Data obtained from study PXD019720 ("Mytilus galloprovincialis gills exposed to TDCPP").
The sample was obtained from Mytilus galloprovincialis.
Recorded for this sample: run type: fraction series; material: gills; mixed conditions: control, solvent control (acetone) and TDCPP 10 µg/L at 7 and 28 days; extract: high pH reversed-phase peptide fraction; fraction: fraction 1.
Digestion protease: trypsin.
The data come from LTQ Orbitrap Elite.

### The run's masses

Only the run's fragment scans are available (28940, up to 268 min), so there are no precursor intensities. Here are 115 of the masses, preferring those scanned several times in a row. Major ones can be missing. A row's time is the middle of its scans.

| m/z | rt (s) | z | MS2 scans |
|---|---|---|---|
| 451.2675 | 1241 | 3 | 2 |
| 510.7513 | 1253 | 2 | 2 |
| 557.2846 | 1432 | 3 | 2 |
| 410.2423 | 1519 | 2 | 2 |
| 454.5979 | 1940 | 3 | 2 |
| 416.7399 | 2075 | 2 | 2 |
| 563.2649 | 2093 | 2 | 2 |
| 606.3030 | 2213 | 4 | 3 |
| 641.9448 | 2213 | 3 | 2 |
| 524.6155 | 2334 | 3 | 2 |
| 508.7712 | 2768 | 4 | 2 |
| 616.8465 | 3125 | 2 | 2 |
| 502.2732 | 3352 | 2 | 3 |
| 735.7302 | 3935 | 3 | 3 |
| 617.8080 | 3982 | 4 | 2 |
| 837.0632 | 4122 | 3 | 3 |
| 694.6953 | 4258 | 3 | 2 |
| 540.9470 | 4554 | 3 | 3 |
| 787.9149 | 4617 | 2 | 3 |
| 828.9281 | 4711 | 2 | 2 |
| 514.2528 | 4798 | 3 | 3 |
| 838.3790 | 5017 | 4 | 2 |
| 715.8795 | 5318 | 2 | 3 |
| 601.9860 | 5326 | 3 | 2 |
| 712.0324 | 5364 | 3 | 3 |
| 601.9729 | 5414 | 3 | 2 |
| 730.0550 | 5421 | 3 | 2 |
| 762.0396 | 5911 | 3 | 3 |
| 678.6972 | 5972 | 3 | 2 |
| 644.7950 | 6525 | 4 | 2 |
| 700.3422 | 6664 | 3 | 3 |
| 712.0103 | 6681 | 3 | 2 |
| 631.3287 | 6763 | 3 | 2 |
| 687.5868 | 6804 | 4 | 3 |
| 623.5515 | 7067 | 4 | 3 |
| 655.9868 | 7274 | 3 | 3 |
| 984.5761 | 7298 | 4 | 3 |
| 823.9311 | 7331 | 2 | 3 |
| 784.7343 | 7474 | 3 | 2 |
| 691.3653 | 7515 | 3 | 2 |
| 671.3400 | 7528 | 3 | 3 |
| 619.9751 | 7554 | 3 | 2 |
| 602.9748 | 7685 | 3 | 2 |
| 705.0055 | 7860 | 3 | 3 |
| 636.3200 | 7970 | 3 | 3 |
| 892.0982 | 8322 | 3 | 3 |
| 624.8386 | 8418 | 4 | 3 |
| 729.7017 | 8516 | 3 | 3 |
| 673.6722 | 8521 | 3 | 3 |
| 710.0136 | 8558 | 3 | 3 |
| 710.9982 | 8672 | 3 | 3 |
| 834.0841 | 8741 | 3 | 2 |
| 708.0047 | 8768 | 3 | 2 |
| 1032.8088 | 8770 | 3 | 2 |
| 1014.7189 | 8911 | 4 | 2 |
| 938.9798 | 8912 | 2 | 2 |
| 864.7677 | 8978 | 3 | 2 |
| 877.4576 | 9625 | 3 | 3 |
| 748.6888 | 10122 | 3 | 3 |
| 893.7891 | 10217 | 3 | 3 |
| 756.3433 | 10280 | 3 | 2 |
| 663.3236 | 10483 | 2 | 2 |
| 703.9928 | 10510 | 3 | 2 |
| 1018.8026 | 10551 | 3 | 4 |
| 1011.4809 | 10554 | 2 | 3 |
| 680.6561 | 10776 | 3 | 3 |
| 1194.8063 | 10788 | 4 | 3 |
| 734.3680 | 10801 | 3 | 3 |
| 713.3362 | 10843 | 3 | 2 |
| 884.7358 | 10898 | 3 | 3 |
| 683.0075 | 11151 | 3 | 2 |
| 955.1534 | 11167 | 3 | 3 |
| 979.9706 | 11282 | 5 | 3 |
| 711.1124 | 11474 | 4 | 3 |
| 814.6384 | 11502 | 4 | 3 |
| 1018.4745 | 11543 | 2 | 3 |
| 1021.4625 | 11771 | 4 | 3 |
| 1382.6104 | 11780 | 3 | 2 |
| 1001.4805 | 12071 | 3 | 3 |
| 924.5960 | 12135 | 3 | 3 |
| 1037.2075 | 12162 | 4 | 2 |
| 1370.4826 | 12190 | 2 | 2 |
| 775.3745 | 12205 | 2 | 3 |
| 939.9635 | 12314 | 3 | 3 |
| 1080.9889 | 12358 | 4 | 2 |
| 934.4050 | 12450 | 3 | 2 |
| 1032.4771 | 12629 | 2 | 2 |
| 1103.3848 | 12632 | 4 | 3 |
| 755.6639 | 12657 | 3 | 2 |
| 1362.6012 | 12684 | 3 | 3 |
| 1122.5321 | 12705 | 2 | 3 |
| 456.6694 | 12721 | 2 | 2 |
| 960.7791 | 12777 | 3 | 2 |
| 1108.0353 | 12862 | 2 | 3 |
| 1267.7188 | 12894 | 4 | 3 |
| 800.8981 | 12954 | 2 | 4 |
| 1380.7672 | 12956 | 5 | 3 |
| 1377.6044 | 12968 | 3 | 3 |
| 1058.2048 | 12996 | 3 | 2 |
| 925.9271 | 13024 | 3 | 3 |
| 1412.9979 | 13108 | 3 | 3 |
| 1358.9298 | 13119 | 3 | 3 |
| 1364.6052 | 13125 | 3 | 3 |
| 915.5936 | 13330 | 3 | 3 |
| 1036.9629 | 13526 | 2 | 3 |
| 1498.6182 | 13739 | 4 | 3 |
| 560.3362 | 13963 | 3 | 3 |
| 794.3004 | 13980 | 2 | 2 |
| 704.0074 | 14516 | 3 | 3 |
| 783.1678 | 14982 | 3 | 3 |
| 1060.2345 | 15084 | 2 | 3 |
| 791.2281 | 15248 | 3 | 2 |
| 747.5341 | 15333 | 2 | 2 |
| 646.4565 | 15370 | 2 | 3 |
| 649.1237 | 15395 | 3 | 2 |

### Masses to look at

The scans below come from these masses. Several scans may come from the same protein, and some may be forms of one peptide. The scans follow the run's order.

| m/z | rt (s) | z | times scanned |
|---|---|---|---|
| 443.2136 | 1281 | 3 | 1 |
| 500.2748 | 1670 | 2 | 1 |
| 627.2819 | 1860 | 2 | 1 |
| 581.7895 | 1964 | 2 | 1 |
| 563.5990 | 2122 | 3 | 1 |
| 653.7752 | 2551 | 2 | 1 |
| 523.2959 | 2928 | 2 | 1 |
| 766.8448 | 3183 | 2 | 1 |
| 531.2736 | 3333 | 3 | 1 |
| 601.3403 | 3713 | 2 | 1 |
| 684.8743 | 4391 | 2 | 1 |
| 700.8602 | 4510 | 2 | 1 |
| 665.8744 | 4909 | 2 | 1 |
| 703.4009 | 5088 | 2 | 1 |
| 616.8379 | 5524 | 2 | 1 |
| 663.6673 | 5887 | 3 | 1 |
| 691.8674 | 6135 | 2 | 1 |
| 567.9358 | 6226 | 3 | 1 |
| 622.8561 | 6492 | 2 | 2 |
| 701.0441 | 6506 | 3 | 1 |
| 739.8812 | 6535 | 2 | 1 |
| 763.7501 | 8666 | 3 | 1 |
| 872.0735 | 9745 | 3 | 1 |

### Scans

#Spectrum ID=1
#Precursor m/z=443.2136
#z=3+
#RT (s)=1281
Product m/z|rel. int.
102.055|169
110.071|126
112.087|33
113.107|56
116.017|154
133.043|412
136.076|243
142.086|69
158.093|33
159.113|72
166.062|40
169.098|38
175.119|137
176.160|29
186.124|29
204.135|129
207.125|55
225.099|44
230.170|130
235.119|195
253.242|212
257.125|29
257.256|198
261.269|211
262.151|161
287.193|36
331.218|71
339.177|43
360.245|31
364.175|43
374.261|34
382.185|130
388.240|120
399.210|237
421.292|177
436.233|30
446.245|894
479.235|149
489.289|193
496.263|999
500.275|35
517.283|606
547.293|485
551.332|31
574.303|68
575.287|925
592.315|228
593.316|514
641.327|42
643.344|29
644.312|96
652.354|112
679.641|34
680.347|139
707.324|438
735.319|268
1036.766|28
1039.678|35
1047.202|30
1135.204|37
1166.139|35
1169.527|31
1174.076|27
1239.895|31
What each peak is: {"y1": 175.119, "y2": 262.151, "y3": 399.210, "y4": 496.263, "y5": 593.316, "b1": 331.218, "b2": 446.245, "b3": 575.287, "b4": 735.319, "y1-NH3": 158.093, "y3-NH3": 382.185, "y4-NH3": 479.235, "a3": 547.293, "a4": 707.324, "int. PH-CO": 207.125, "int. HS": 225.099, "int. PH": 235.119, "imm E": 102.055, "imm H": 110.071, "imm R-NH3": 112.087, "imm C(cam)": 133.043, "cleaved tag": 230.170}
Rank 1: (tmt)-TDEC(cam)PPHSR
Estimated confidence: almost certain

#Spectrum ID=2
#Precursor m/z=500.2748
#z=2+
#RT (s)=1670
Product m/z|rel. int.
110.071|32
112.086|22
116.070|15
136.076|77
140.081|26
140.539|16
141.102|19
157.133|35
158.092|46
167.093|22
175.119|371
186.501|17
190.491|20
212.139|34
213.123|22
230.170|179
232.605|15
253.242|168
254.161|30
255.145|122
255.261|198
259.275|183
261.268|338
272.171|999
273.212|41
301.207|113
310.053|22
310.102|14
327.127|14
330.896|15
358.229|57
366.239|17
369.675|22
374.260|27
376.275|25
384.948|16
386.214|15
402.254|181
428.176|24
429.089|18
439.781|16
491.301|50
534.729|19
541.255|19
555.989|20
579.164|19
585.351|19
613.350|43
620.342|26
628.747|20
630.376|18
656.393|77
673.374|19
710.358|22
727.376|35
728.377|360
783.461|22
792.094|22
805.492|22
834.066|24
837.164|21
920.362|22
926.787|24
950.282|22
What each peak is: {"y1": 175.119, "y2": 272.171, "b1": 301.207, "b2": 402.254, "b4": 613.350, "b5": 728.377, "y1-NH3": 158.092, "y2-H2O": 254.161, "y2-NH3": 255.145, "a1": 273.212, "a2": 374.260, "a4": 585.351, "int. PND": 327.127, "int. TPND": 428.176, "imm R-NH3": 112.086, "cleaved tag": 230.170}
Rank 1: (tmt)-ATPNDPR
Estimated confidence: about even

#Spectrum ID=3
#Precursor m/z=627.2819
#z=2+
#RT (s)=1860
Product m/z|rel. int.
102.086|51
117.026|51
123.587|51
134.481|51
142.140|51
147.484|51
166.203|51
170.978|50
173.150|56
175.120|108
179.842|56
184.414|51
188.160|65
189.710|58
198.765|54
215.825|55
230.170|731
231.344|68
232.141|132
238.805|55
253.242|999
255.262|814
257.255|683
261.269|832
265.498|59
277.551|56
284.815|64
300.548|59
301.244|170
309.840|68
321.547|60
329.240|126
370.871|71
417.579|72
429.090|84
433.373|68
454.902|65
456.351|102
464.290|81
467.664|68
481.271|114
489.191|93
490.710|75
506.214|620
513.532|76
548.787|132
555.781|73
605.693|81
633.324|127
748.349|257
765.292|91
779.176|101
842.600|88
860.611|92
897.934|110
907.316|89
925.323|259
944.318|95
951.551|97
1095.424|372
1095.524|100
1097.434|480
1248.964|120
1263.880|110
What each peak is: {"y1": 175.120, "y2": 232.141, "y4": 506.214, "y7": 765.292, "y8": 925.323, "b1": 329.240, "b4": 633.324, "b5": 748.349, "y4-NH3": 489.191, "y8-H2O": 907.316, "a1": 301.244, "cleaved tag": 230.170}
Rank 1: (tmt)-VC(cam)SGN(deam)C(cam)NGR
Estimated confidence: almost certain

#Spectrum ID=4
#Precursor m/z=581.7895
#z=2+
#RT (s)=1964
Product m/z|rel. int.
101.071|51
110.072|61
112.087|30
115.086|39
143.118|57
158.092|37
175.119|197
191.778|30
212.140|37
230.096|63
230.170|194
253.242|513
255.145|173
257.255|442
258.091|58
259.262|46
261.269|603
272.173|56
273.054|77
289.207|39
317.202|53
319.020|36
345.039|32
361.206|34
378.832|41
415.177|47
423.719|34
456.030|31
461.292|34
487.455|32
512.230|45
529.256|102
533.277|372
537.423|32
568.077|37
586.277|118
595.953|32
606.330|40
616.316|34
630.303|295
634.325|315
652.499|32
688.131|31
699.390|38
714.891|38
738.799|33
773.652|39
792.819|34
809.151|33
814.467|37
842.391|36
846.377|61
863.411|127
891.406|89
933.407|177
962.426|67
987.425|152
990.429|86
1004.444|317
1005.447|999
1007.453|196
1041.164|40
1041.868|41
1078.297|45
What each peak is: {"y1": 175.119, "y2": 272.173, "y4": 529.256, "y5": 630.303, "y7": 846.377, "b1": 317.202, "b3": 533.277, "b4": 634.325, "b6": 891.406, "y1-NH3": 158.092, "y2-NH3": 255.145, "y3-NH3": 415.177, "y4-NH3": 512.230, "b4-H2O": 616.316, "a1": 289.207, "a4": 606.330, "a6": 863.411, "imm R-NH3": 112.087, "cleaved tag": 230.170}
Rank 1: (tmt)-STDTPC(cam)PR
Estimated confidence: almost certain

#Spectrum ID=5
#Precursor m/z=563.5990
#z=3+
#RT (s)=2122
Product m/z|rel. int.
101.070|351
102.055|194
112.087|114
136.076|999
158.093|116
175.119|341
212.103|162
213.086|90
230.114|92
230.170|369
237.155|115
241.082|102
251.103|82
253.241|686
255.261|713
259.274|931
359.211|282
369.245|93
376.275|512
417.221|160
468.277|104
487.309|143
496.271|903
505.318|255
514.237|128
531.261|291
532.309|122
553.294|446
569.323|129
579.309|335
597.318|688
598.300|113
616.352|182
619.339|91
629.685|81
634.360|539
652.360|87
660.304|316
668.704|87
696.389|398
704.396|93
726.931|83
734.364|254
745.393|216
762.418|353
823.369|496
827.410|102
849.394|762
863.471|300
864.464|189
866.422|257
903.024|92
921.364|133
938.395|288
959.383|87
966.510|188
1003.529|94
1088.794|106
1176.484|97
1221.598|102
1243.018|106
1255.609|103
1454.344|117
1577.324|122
What each peak is: {"y1": 175.119, "y3": 417.221, "y4": 531.261, "y5": 660.304, "y6": 823.369, "y7": 938.395, "b5": 866.422, "y1-NH3": 158.093, "y4-NH3": 514.237, "y7-NH3": 921.364, "b2-NH3": 532.309, "b3-NH3": 619.339, "b4-NH3": 734.364, "b5-NH3": 849.394, "imm Q": 101.070, "imm E": 102.055, "imm R-NH3": 112.087, "imm Y": 136.076, "cleaved tag": 230.170}
Rank 1: (tmt)-RYSDDYENNQR
Estimated confidence: almost certain

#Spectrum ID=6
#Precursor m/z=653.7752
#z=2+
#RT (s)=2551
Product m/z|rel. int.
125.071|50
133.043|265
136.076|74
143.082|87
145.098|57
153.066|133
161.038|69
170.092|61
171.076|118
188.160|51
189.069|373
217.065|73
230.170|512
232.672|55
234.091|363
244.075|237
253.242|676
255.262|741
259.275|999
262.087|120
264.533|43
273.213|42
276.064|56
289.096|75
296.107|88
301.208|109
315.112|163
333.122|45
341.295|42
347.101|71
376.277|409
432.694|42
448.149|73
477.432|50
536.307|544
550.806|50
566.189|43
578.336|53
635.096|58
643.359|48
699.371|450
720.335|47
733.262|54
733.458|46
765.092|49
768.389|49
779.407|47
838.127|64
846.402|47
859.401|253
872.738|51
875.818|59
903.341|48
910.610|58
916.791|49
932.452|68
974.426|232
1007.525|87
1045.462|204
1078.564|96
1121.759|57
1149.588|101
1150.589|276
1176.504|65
What each peak is: {"y1": 376.277, "y2": 536.307, "y3": 699.371, "y4": 859.401, "y5": 974.426, "y6": 1045.462, "b2": 262.087, "b3": 333.122, "b4": 448.149, "b2-H2O": 244.075, "b3-H2O": 315.112, "a1": 133.043, "a2": 234.091, "int. ADC(cam)": 347.101, "imm Y": 136.076, "cleaved tag": 230.170}
Rank 1: C(cam)TADC(cam)YC(cam)K(tmt)
Estimated confidence: almost certain

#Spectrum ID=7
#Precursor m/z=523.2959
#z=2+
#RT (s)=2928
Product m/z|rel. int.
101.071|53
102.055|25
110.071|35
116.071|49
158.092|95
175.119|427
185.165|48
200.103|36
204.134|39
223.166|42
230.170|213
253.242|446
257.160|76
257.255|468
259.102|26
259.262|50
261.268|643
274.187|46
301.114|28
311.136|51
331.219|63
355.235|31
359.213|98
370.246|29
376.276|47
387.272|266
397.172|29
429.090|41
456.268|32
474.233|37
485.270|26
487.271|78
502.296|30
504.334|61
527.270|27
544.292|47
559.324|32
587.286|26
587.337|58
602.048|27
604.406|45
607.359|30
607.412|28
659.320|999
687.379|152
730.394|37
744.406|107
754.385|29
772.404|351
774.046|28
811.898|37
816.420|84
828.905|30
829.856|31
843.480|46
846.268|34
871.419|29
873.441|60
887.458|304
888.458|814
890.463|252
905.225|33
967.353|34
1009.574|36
What each peak is: {"y1": 175.119, "y2": 274.187, "y3": 387.272, "y4": 502.296, "y5": 559.324, "y6": 687.379, "b1": 359.213, "b2": 487.271, "b3": 544.292, "b4": 659.320, "b5": 772.404, "y1-NH3": 158.092, "y2-NH3": 257.160, "y3-NH3": 370.246, "y4-NH3": 485.270, "b3-NH3": 527.270, "a1": 331.219, "a5": 744.406, "int. QGD": 301.114, "imm Q": 101.071, "imm E": 102.055, "cleaved tag": 230.170}
Rank 1: (tmt)-EQGDLVR
Estimated confidence: almost certain

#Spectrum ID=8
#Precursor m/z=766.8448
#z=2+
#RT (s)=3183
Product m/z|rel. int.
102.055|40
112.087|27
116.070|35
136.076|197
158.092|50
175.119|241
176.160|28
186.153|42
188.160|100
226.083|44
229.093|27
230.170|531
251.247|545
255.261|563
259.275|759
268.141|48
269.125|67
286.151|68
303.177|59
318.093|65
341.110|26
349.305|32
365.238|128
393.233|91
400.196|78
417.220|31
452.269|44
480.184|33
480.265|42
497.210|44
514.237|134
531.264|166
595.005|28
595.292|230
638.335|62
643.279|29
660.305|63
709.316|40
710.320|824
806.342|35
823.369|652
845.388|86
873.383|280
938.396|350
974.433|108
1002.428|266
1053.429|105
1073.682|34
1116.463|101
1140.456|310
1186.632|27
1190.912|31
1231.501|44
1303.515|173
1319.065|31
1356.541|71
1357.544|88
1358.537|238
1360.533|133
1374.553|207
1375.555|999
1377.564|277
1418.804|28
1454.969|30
Compared with scan 5, this peptide measures about 156.10 Da lighter. Recurring here: that scan's y1, y3, y4, y5, y6 and y7. Shifted by that mass: scan 5's b5 to 710.320 (b4 here).
What each peak is: {"y1": 175.119, "y2": 303.177, "y3": 417.220, "y4": 531.264, "y5": 660.305, "y6": 823.369, "y7": 938.396, "y8": 1053.429, "y9": 1140.456, "b1": 393.233, "b2": 480.265, "b3": 595.292, "b4": 710.320, "b5": 873.383, "b6": 1002.428, "b7": 1116.463, "y1-NH3": 158.092, "y2-NH3": 286.151, "y3-NH3": 400.196, "y4-NH3": 514.237, "y5-NH3": 643.279, "y6-NH3": 806.342, "a1": 365.238, "a2": 452.269, "a5": 845.388, "a6": 974.433, "int. NN": 229.093, "int. SDD": 318.093, "imm E": 102.055, "imm R-NH3": 112.087, "imm Y": 136.076, "cleaved tag": 230.170}
Rank 1: (tmt)-YSDDYENNQR
Estimated confidence: almost certain

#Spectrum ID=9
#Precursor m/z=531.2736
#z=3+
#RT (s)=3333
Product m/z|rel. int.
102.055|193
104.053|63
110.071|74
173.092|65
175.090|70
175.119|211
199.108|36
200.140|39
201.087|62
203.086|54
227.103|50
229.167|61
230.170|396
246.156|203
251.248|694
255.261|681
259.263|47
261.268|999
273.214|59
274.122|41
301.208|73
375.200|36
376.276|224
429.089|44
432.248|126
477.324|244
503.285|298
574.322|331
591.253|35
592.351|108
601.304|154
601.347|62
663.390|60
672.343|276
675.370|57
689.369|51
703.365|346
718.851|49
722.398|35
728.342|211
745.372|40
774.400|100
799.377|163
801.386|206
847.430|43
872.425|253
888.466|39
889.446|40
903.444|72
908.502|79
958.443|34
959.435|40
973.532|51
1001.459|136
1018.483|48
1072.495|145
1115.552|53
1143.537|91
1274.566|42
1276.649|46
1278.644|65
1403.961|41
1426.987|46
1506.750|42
What each peak is: {"y1": 175.119, "y2": 246.156, "y3": 375.200, "y6": 689.369, "y8": 889.446, "y9": 1018.483, "b1": 301.208, "b2": 432.248, "b3": 503.285, "b4": 574.322, "b5": 703.365, "b6": 774.400, "b7": 903.444, "y5-NH3": 601.304, "y6-NH3": 672.343, "y7-NH3": 801.386, "y8-NH3": 872.425, "y9-NH3": 1001.459, "y10-NH3": 1072.495, "y11-NH3": 1143.537, "a1": 273.214, "a5": 675.370, "int. MAA": 274.122, "imm E": 102.055, "imm M": 104.053, "cleaved tag": 230.170}
Rank 1: (tmt)-AMAAEAEASREAR
Estimated confidence: almost certain

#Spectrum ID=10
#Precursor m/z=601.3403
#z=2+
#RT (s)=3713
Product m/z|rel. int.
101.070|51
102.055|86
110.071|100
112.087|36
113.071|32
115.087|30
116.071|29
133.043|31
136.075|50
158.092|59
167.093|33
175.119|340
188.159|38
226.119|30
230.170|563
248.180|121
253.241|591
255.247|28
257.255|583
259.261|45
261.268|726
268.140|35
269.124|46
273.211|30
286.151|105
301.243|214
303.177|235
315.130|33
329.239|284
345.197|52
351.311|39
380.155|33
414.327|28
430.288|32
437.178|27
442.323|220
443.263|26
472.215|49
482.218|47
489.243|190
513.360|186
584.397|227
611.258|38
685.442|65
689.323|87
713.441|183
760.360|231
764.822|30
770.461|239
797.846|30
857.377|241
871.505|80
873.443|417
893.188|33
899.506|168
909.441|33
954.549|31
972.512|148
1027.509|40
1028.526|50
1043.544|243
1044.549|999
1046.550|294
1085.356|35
What each peak is: {"y1": 175.119, "y2": 303.177, "y4": 489.243, "y6": 689.323, "y7": 760.360, "y8": 873.443, "b1": 329.239, "b2": 442.323, "b3": 513.360, "b4": 584.397, "b5": 713.441, "b6": 770.461, "b7": 899.506, "y1-NH3": 158.092, "y2-NH3": 286.151, "y4-NH3": 472.215, "a1": 301.243, "a2": 414.327, "a5": 685.442, "a7": 871.505, "int. GEQ": 315.130, "imm Q": 101.070, "imm E": 102.055, "imm R-NH3": 112.087, "cleaved tag": 230.170}
Rank 1: (tmt)-VLAAEGEQR
Estimated confidence: more likely than not
Alternative assignments: (tmt)-VIAAEGEQR (less likely)
The sequence fits with Ile and with Leu.

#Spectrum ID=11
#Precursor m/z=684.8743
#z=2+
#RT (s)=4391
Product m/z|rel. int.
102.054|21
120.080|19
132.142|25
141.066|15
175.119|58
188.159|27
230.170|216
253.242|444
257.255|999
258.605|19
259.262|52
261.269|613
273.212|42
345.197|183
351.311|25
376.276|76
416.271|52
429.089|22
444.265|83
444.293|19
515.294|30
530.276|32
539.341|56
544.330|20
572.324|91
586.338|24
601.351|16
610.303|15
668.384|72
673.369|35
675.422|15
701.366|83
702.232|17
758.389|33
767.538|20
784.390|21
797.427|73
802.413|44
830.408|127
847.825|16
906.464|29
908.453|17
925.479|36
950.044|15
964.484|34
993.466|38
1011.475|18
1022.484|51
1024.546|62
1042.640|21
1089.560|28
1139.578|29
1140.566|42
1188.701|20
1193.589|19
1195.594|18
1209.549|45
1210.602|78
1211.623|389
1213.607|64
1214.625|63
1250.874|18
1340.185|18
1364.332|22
What each peak is: none
Rank 1: no confident match

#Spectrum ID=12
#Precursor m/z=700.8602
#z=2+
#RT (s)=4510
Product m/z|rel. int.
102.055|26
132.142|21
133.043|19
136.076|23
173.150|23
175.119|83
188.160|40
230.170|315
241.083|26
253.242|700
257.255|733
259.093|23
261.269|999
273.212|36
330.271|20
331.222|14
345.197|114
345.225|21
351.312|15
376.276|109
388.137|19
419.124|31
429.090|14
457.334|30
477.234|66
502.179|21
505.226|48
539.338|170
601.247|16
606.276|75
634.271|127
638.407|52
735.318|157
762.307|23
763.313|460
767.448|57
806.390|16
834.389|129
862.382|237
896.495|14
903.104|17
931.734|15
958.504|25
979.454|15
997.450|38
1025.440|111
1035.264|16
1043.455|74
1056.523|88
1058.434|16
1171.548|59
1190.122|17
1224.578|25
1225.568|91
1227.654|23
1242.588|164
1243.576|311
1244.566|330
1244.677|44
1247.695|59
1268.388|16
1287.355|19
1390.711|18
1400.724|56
What each peak is: {"y1": 376.276, "y2": 539.338, "y3": 638.407, "y4": 767.448, "y5": 896.495, "y6": 1056.523, "b1": 345.197, "b2": 505.226, "b3": 634.271, "b4": 763.313, "b5": 862.382, "b6": 1025.440, "a2": 477.234, "a3": 606.276, "a4": 735.318, "a5": 834.389, "a6": 997.450, "int. C(cam)EE": 419.124, "imm E": 102.055, "imm C(cam)": 133.043, "imm Y": 136.076, "cleaved tag": 230.170}
Rank 1: (tmt)-DC(cam)EEVYK(tmt)
Estimated confidence: almost certain

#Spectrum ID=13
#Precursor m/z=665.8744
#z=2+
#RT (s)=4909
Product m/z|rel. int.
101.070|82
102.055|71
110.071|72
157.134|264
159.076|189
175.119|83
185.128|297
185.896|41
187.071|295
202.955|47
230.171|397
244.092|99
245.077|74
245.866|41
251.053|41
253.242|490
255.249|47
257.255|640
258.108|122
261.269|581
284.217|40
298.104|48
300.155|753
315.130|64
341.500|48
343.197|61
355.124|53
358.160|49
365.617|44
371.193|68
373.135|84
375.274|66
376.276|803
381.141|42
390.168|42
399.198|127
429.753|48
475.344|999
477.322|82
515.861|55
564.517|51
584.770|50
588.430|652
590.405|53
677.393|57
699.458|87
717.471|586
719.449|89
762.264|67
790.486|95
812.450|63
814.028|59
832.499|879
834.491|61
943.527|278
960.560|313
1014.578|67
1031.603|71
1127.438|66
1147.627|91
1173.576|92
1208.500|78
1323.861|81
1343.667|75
What each peak is: {"y1": 376.276, "y2": 475.344, "y3": 588.430, "y4": 717.471, "y5": 832.499, "y6": 960.560, "y7": 1031.603, "b2": 185.128, "b3": 300.155, "b4": 371.193, "y4-H2O": 699.458, "y6-NH3": 943.527, "a2": 157.134, "a4": 343.197, "int. AD-CO": 159.076, "int. AD": 187.071, "int. QD": 244.092, "int. DE": 245.077, "int. ADA": 258.108, "int. DAQ": 315.130, "int. QDE-H2O": 355.124, "int. DEI": 358.160, "int. QDE": 373.135, "imm Q": 101.070, "imm E": 102.055, "cleaved tag": 230.171}
Rank 1: LADAQDEIVK(tmt)
Estimated confidence: almost certain

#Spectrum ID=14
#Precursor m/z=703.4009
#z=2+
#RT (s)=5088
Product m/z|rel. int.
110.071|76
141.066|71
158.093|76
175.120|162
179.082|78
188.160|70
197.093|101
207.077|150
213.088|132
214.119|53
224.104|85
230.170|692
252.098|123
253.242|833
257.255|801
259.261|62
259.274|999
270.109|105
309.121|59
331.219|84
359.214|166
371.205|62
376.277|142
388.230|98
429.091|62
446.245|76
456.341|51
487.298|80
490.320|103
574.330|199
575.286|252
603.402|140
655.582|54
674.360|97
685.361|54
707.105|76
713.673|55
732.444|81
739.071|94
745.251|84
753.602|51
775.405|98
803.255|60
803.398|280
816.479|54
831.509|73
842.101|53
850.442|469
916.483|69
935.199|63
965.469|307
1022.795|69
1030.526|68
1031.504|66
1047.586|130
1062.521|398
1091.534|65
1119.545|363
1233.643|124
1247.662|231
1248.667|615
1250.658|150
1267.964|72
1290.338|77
What each peak is: {"y1": 376.277, "y2": 490.320, "y3": 603.402, "y4": 732.444, "y5": 831.509, "y7": 1047.586, "b1": 359.214, "b2": 446.245, "b3": 575.286, "b4": 674.360, "b5": 803.398, "b6": 916.483, "b7": 1030.526, "a1": 331.219, "a5": 775.405, "cleaved tag": 230.170}
Rank 1: (tmt)-ESEVELNK(tmt)
Estimated confidence: almost certain

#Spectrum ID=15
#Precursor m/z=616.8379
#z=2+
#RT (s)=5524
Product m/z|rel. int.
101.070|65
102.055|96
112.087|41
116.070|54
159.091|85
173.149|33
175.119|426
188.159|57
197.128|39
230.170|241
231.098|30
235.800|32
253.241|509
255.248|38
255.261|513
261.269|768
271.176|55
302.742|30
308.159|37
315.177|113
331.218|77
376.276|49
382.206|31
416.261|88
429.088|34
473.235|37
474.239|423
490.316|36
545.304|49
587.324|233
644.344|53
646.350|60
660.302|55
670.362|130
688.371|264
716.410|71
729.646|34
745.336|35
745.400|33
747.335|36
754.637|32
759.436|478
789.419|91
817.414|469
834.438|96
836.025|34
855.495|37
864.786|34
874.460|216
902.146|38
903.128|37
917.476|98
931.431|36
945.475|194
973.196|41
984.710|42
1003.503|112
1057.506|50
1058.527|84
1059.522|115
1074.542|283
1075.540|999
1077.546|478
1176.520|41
What each peak is: {"y1": 175.119, "y3": 416.261, "y4": 545.304, "y5": 646.350, "y6": 759.436, "y7": 874.460, "b2": 474.239, "b3": 587.324, "b4": 688.371, "b5": 817.414, "b6": 945.475, "y2-NH3": 271.176, "b4-H2O": 670.362, "a1": 331.218, "a5": 789.419, "a6": 917.476, "imm Q": 101.070, "imm E": 102.055, "imm R-NH3": 112.087, "cleaved tag": 230.170}
Rank 1: (tmt)-EDLTEQLR
Estimated confidence: almost certain

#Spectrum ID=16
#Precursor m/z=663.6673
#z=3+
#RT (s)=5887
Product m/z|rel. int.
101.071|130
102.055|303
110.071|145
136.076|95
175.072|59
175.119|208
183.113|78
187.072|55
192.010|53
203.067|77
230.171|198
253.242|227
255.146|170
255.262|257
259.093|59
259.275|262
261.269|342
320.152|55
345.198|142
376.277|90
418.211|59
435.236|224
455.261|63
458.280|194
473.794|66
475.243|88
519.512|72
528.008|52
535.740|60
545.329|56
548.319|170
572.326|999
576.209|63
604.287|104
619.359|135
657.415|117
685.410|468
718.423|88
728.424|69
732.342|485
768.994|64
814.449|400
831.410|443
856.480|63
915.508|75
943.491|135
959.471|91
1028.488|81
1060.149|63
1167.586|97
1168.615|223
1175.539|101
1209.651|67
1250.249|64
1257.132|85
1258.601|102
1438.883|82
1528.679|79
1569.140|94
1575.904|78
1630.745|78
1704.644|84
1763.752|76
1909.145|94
What each peak is: {"y1": 175.119, "y3": 475.243, "y4": 604.287, "y5": 732.342, "y6": 831.410, "y7": 959.471, "y9": 1175.539, "b1": 345.198, "b2": 458.280, "b3": 572.326, "b4": 685.410, "b5": 814.449, "b6": 943.491, "y8-H2O": 1028.488, "a4": 657.415, "int. EE": 259.093, "imm Q": 101.071, "imm E": 102.055, "imm H": 110.071, "imm Y": 136.076, "cleaved tag": 230.171}
Rank 1: (tmt)-DLNLEESQVQEYHR
Estimated confidence: almost certain

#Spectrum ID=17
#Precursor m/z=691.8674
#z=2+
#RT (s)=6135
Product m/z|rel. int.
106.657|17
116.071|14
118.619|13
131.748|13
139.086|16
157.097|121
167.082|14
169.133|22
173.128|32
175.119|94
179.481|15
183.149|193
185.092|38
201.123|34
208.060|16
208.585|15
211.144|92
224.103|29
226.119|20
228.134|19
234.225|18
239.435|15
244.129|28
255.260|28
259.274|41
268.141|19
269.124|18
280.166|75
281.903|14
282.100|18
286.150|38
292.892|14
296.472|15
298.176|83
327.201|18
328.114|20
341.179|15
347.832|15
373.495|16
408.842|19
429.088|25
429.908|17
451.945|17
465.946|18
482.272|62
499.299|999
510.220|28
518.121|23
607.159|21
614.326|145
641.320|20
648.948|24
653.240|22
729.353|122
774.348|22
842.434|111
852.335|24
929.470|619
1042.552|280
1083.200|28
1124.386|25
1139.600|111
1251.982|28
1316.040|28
What each peak is: {"y1": 175.119, "y4": 499.299, "y5": 614.326, "y6": 729.353, "y7": 842.434, "y8": 929.470, "y9": 1042.552, "y10": 1139.600, "b2": 157.097, "b3": 244.129, "b4": 341.179, "y2-NH3": 286.150, "y4-NH3": 482.272, "b2-H2O": 139.086, "b3-H2O": 226.119, "int. SP-H2O": 167.082, "int. LS-CO": 173.128, "int. PL-CO": 183.149, "int. SP": 185.092, "int. LS": 201.123, "int. PL": 211.144, "int. VQ": 228.134, "int. SPL-H2O": 280.166, "int. SPL": 298.176, "int. DDP": 328.114}
Rank 1: VGSPLSIDDPVQR
Estimated confidence: almost certain

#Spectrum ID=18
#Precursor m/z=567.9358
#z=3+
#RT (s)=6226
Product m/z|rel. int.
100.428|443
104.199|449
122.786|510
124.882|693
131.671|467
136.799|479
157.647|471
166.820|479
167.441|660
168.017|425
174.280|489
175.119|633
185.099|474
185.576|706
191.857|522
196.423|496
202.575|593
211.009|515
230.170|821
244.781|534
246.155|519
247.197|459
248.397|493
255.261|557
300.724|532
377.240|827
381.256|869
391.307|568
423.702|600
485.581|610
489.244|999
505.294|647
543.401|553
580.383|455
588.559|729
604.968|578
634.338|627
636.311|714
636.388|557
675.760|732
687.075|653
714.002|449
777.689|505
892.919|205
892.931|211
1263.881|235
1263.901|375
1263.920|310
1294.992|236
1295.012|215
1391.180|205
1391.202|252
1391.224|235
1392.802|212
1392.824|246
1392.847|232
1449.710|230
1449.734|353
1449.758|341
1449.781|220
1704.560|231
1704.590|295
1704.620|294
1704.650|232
What each peak is: {"y1": 175.119, "y2": 246.155, "y4": 489.244, "y5": 636.311, "b1": 377.240, "b2": 505.294, "b3": 634.338, "cleaved tag": 230.170}
Rank 1: (tmt)-FQETSDEFENAR
Estimated confidence: almost certain

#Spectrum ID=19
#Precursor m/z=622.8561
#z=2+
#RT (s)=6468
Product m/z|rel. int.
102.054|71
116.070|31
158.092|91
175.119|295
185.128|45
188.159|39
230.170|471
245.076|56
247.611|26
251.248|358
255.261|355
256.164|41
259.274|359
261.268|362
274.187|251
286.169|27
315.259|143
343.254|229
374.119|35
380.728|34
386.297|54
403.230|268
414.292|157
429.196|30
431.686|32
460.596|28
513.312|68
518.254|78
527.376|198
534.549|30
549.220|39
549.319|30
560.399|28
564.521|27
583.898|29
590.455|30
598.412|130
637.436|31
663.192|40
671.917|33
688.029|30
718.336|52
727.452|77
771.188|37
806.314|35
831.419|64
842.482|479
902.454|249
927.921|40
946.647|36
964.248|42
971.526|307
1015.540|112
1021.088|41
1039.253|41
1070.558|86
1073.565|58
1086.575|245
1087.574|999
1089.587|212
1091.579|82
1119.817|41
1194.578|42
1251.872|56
What each peak is: {"y1": 175.119, "y2": 274.187, "y3": 403.230, "y4": 518.254, "y6": 718.336, "y7": 831.419, "y8": 902.454, "b1": 343.254, "b2": 414.292, "b3": 527.376, "b4": 598.412, "b5": 727.452, "b6": 842.482, "b7": 971.526, "y1-NH3": 158.092, "a1": 315.259, "a2": 386.297, "int. ALA": 256.164, "int. EDE": 374.119, "int. LAED": 429.196, "imm E": 102.054, "cleaved tag": 230.170}
Rank 1: (tmt)-LALAEDEVR
Estimated confidence: almost certain

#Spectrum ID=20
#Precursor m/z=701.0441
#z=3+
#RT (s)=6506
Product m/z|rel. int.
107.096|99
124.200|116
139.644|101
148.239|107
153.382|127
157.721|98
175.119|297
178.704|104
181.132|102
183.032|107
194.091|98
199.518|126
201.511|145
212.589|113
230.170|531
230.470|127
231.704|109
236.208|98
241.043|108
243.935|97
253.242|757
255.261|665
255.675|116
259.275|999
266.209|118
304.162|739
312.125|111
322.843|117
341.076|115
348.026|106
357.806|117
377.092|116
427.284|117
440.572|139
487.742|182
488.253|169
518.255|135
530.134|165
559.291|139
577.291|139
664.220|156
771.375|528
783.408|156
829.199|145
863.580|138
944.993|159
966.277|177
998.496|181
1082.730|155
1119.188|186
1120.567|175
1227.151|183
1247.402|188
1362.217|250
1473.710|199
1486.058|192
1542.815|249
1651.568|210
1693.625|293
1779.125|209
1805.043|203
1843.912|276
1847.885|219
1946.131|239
What each peak is: {"y1": 175.119, "y2": 304.162, "y4": 518.255, "y11": 1542.815, "b2": 488.253, "b3": 559.291, "b5": 771.375, "b7": 998.496, "cleaved tag": 230.170}
Rank 1: (tmt)-EEAPDINK(tmt)LDVDER
Estimated confidence: almost certain

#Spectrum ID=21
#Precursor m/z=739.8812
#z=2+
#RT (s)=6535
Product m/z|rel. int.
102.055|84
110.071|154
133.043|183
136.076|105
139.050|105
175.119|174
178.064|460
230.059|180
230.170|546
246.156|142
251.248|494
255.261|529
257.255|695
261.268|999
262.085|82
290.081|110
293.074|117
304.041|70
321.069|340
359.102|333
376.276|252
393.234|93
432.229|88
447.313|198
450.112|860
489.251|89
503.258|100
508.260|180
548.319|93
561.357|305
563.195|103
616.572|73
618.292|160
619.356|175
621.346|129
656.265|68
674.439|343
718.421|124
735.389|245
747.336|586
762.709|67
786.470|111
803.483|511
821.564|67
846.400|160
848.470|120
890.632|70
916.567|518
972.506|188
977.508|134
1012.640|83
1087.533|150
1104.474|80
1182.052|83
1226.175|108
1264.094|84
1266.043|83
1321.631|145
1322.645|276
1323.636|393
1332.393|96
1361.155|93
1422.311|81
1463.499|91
What each peak is: {"y1": 376.276, "y2": 447.313, "y3": 561.357, "y4": 674.439, "y5": 803.483, "y6": 916.567, "b2": 321.069, "b3": 450.112, "b4": 563.195, "a1": 133.043, "a2": 293.074, "imm E": 102.055, "cleaved tag": 230.170}
Rank 1: C(cam)C(cam)EIIELNAK(tmt)
Estimated confidence: almost certain

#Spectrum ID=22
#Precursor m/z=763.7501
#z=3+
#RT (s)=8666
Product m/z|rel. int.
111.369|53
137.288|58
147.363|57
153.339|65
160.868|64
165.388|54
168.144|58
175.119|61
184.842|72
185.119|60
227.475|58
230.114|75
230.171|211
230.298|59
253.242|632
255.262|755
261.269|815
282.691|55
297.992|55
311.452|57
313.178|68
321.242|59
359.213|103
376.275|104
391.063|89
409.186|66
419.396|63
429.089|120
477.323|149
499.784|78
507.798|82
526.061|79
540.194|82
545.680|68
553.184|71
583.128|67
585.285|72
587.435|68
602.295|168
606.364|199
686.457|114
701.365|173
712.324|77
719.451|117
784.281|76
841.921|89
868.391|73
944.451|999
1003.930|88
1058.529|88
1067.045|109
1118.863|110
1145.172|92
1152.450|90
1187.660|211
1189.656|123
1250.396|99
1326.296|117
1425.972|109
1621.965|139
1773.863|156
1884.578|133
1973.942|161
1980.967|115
What each peak is: {"y1": 376.275, "y2": 477.323, "y3": 606.364, "y4": 719.451, "b1": 359.213, "b3": 602.295, "b4": 701.365, "b6": 944.451, "cleaved tag": 230.171}
Rank 1: (tmt)-ENEVQDLRDELIETK(tmt)
Estimated confidence: almost certain

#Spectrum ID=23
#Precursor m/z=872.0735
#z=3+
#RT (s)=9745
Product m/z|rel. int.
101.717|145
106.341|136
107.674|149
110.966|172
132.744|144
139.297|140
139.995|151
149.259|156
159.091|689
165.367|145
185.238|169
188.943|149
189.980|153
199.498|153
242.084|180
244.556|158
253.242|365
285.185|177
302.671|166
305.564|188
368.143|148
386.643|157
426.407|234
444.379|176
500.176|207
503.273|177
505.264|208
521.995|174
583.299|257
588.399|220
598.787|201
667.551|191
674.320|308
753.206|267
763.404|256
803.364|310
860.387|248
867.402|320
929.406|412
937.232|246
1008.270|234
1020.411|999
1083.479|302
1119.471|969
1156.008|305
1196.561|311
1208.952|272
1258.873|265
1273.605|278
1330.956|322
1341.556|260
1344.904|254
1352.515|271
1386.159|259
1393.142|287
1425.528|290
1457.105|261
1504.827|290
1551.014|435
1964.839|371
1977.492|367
What each peak is: {"y5": 867.402, "y7": 1083.479, "y8": 1196.561, "y8 2+": 598.787, "b4": 674.320, "b5": 803.364, "b6": 860.387, "b7": 1020.411, "b8": 1119.471, "imm W": 159.091}
Rank 1: (tmt)-AEDEEGC(cam)VWLLSESK(tmt)DC(cam)E
Estimated confidence: highly likely

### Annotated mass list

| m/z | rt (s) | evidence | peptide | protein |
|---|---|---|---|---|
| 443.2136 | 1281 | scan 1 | (tmt)-TDEC(cam)PPHSR | Fibrillin 1 (A0A8B6GUZ8) |
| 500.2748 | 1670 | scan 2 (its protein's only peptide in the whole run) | (tmt)-ATPNDPR (only a guess) | Lamin-B receptor (A0A8B6E3K1), if the peptide is right (rests on one peptide) |
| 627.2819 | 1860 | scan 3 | (tmt)-VC(cam)SGN(deam)C(cam)NGR | Uncharacterized protein (A0A3R5Q1G5) |
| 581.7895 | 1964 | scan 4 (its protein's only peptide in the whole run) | (tmt)-STDTPC(cam)PR | long-chain-fatty-acid--CoA ligase (A0A8B6EWM2) (rests on one peptide) |
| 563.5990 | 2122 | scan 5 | (tmt)-RYSDDYENNQR | Mitochondria-eating protein (A0A8B6E895) |
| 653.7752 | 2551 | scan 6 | C(cam)TADC(cam)YC(cam)K(tmt) | Fibrillin 1 (A0A8B6GUZ8) |
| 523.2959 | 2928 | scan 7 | (tmt)-EQGDLVR | Glycine--tRNA ligase (A0A8B6D126) |
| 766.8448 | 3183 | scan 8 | (tmt)-YSDDYENNQR | Mitochondria-eating protein (A0A8B6E895) |
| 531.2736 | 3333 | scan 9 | (tmt)-AMAAEAEASREAR | Band 7 domain-containing protein (A0A8B6CWV3) |
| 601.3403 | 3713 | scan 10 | (tmt)-VLAAEGEQR (I or L uncertain) | Band 7 domain-containing protein (A0A8B6CWV3) |
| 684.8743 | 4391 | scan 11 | no label | - |
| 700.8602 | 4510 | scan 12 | (tmt)-DC(cam)EEVYK(tmt) | Fibrillin 1 (A0A8B6GUZ8) |
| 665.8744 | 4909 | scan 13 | LADAQDEIVK(tmt) | Mitochondria-eating protein (A0A8B6E895) |
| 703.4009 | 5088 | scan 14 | (tmt)-ESEVELNK(tmt) | Structural maintenance of chromosomes protein (A0A8B6FDQ4) |
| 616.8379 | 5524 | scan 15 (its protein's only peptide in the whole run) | (tmt)-EDLTEQLR | TIR domain-containing protein (A0A8B6DNE6) (rests on one peptide) |
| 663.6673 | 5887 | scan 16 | (tmt)-DLNLEESQVQEYHR | Structural maintenance of chromosomes protein (A0A8B6FDQ4) |
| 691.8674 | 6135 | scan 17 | VGSPLSIDDPVQR | Mitochondria-eating protein (A0A8B6E895) |
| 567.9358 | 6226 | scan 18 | (tmt)-FQETSDEFENAR | Structural maintenance of chromosomes protein (A0A8B6FDQ4) |
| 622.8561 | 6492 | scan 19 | (tmt)-LALAEDEVR | Mitochondria-eating protein (A0A8B6E895) |
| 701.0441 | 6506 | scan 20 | (tmt)-EEAPDINK(tmt)LDVDER | peptidylprolyl isomerase (A0A8B6D5D3) |
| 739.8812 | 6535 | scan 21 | C(cam)C(cam)EIIELNAK(tmt) | Mitochondria-eating protein (A0A8B6E895) |
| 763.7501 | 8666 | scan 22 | (tmt)-ENEVQDLRDELIETK(tmt) | Mitochondria-eating protein (A0A8B6E895) |
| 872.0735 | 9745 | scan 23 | (tmt)-AEDEEGC(cam)VWLLSESK(tmt)DC(cam)E | Uncharacterized protein (A0A3R5Q1G5) |

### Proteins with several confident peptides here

- Scans 1, 6 and 12: 3 peptides of Fibrillin 1 (MGAL_10B036187, A0A8B6GUZ8). These scans cover residues 158-164, 817-824 and 957-965 of its 1369 residues.
- Scans 3 and 23: 2 peptides of Uncharacterized protein (AM593_04984, A0A3R5Q1G5). These scans cover residues 68-76 and 101-118 of its 175 residues.
- Scans 5, 8, 13, 17, 19, 21 and 22: 7 peptides of Mitochondria-eating protein (MGAL_10B062351, A0A8B6E895). These scans cover residues 40-49, 134-148, 176-184, 244-253, 303-315 and 342-352 of its 810 residues.
- Scans 9 and 10: 2 peptides of Band 7 domain-containing protein (MGAL_10B022044, A0A8B6CWV3). These scans cover residues 191-203 and 206-214 of its 267 residues.
- Scans 14, 16 and 18: 3 peptides of Structural maintenance of chromosomes protein (MGAL_10B028162, A0A8B6FDQ4). These scans cover residues 288-295, 366-379 and 1048-1059 of its 1248 residues.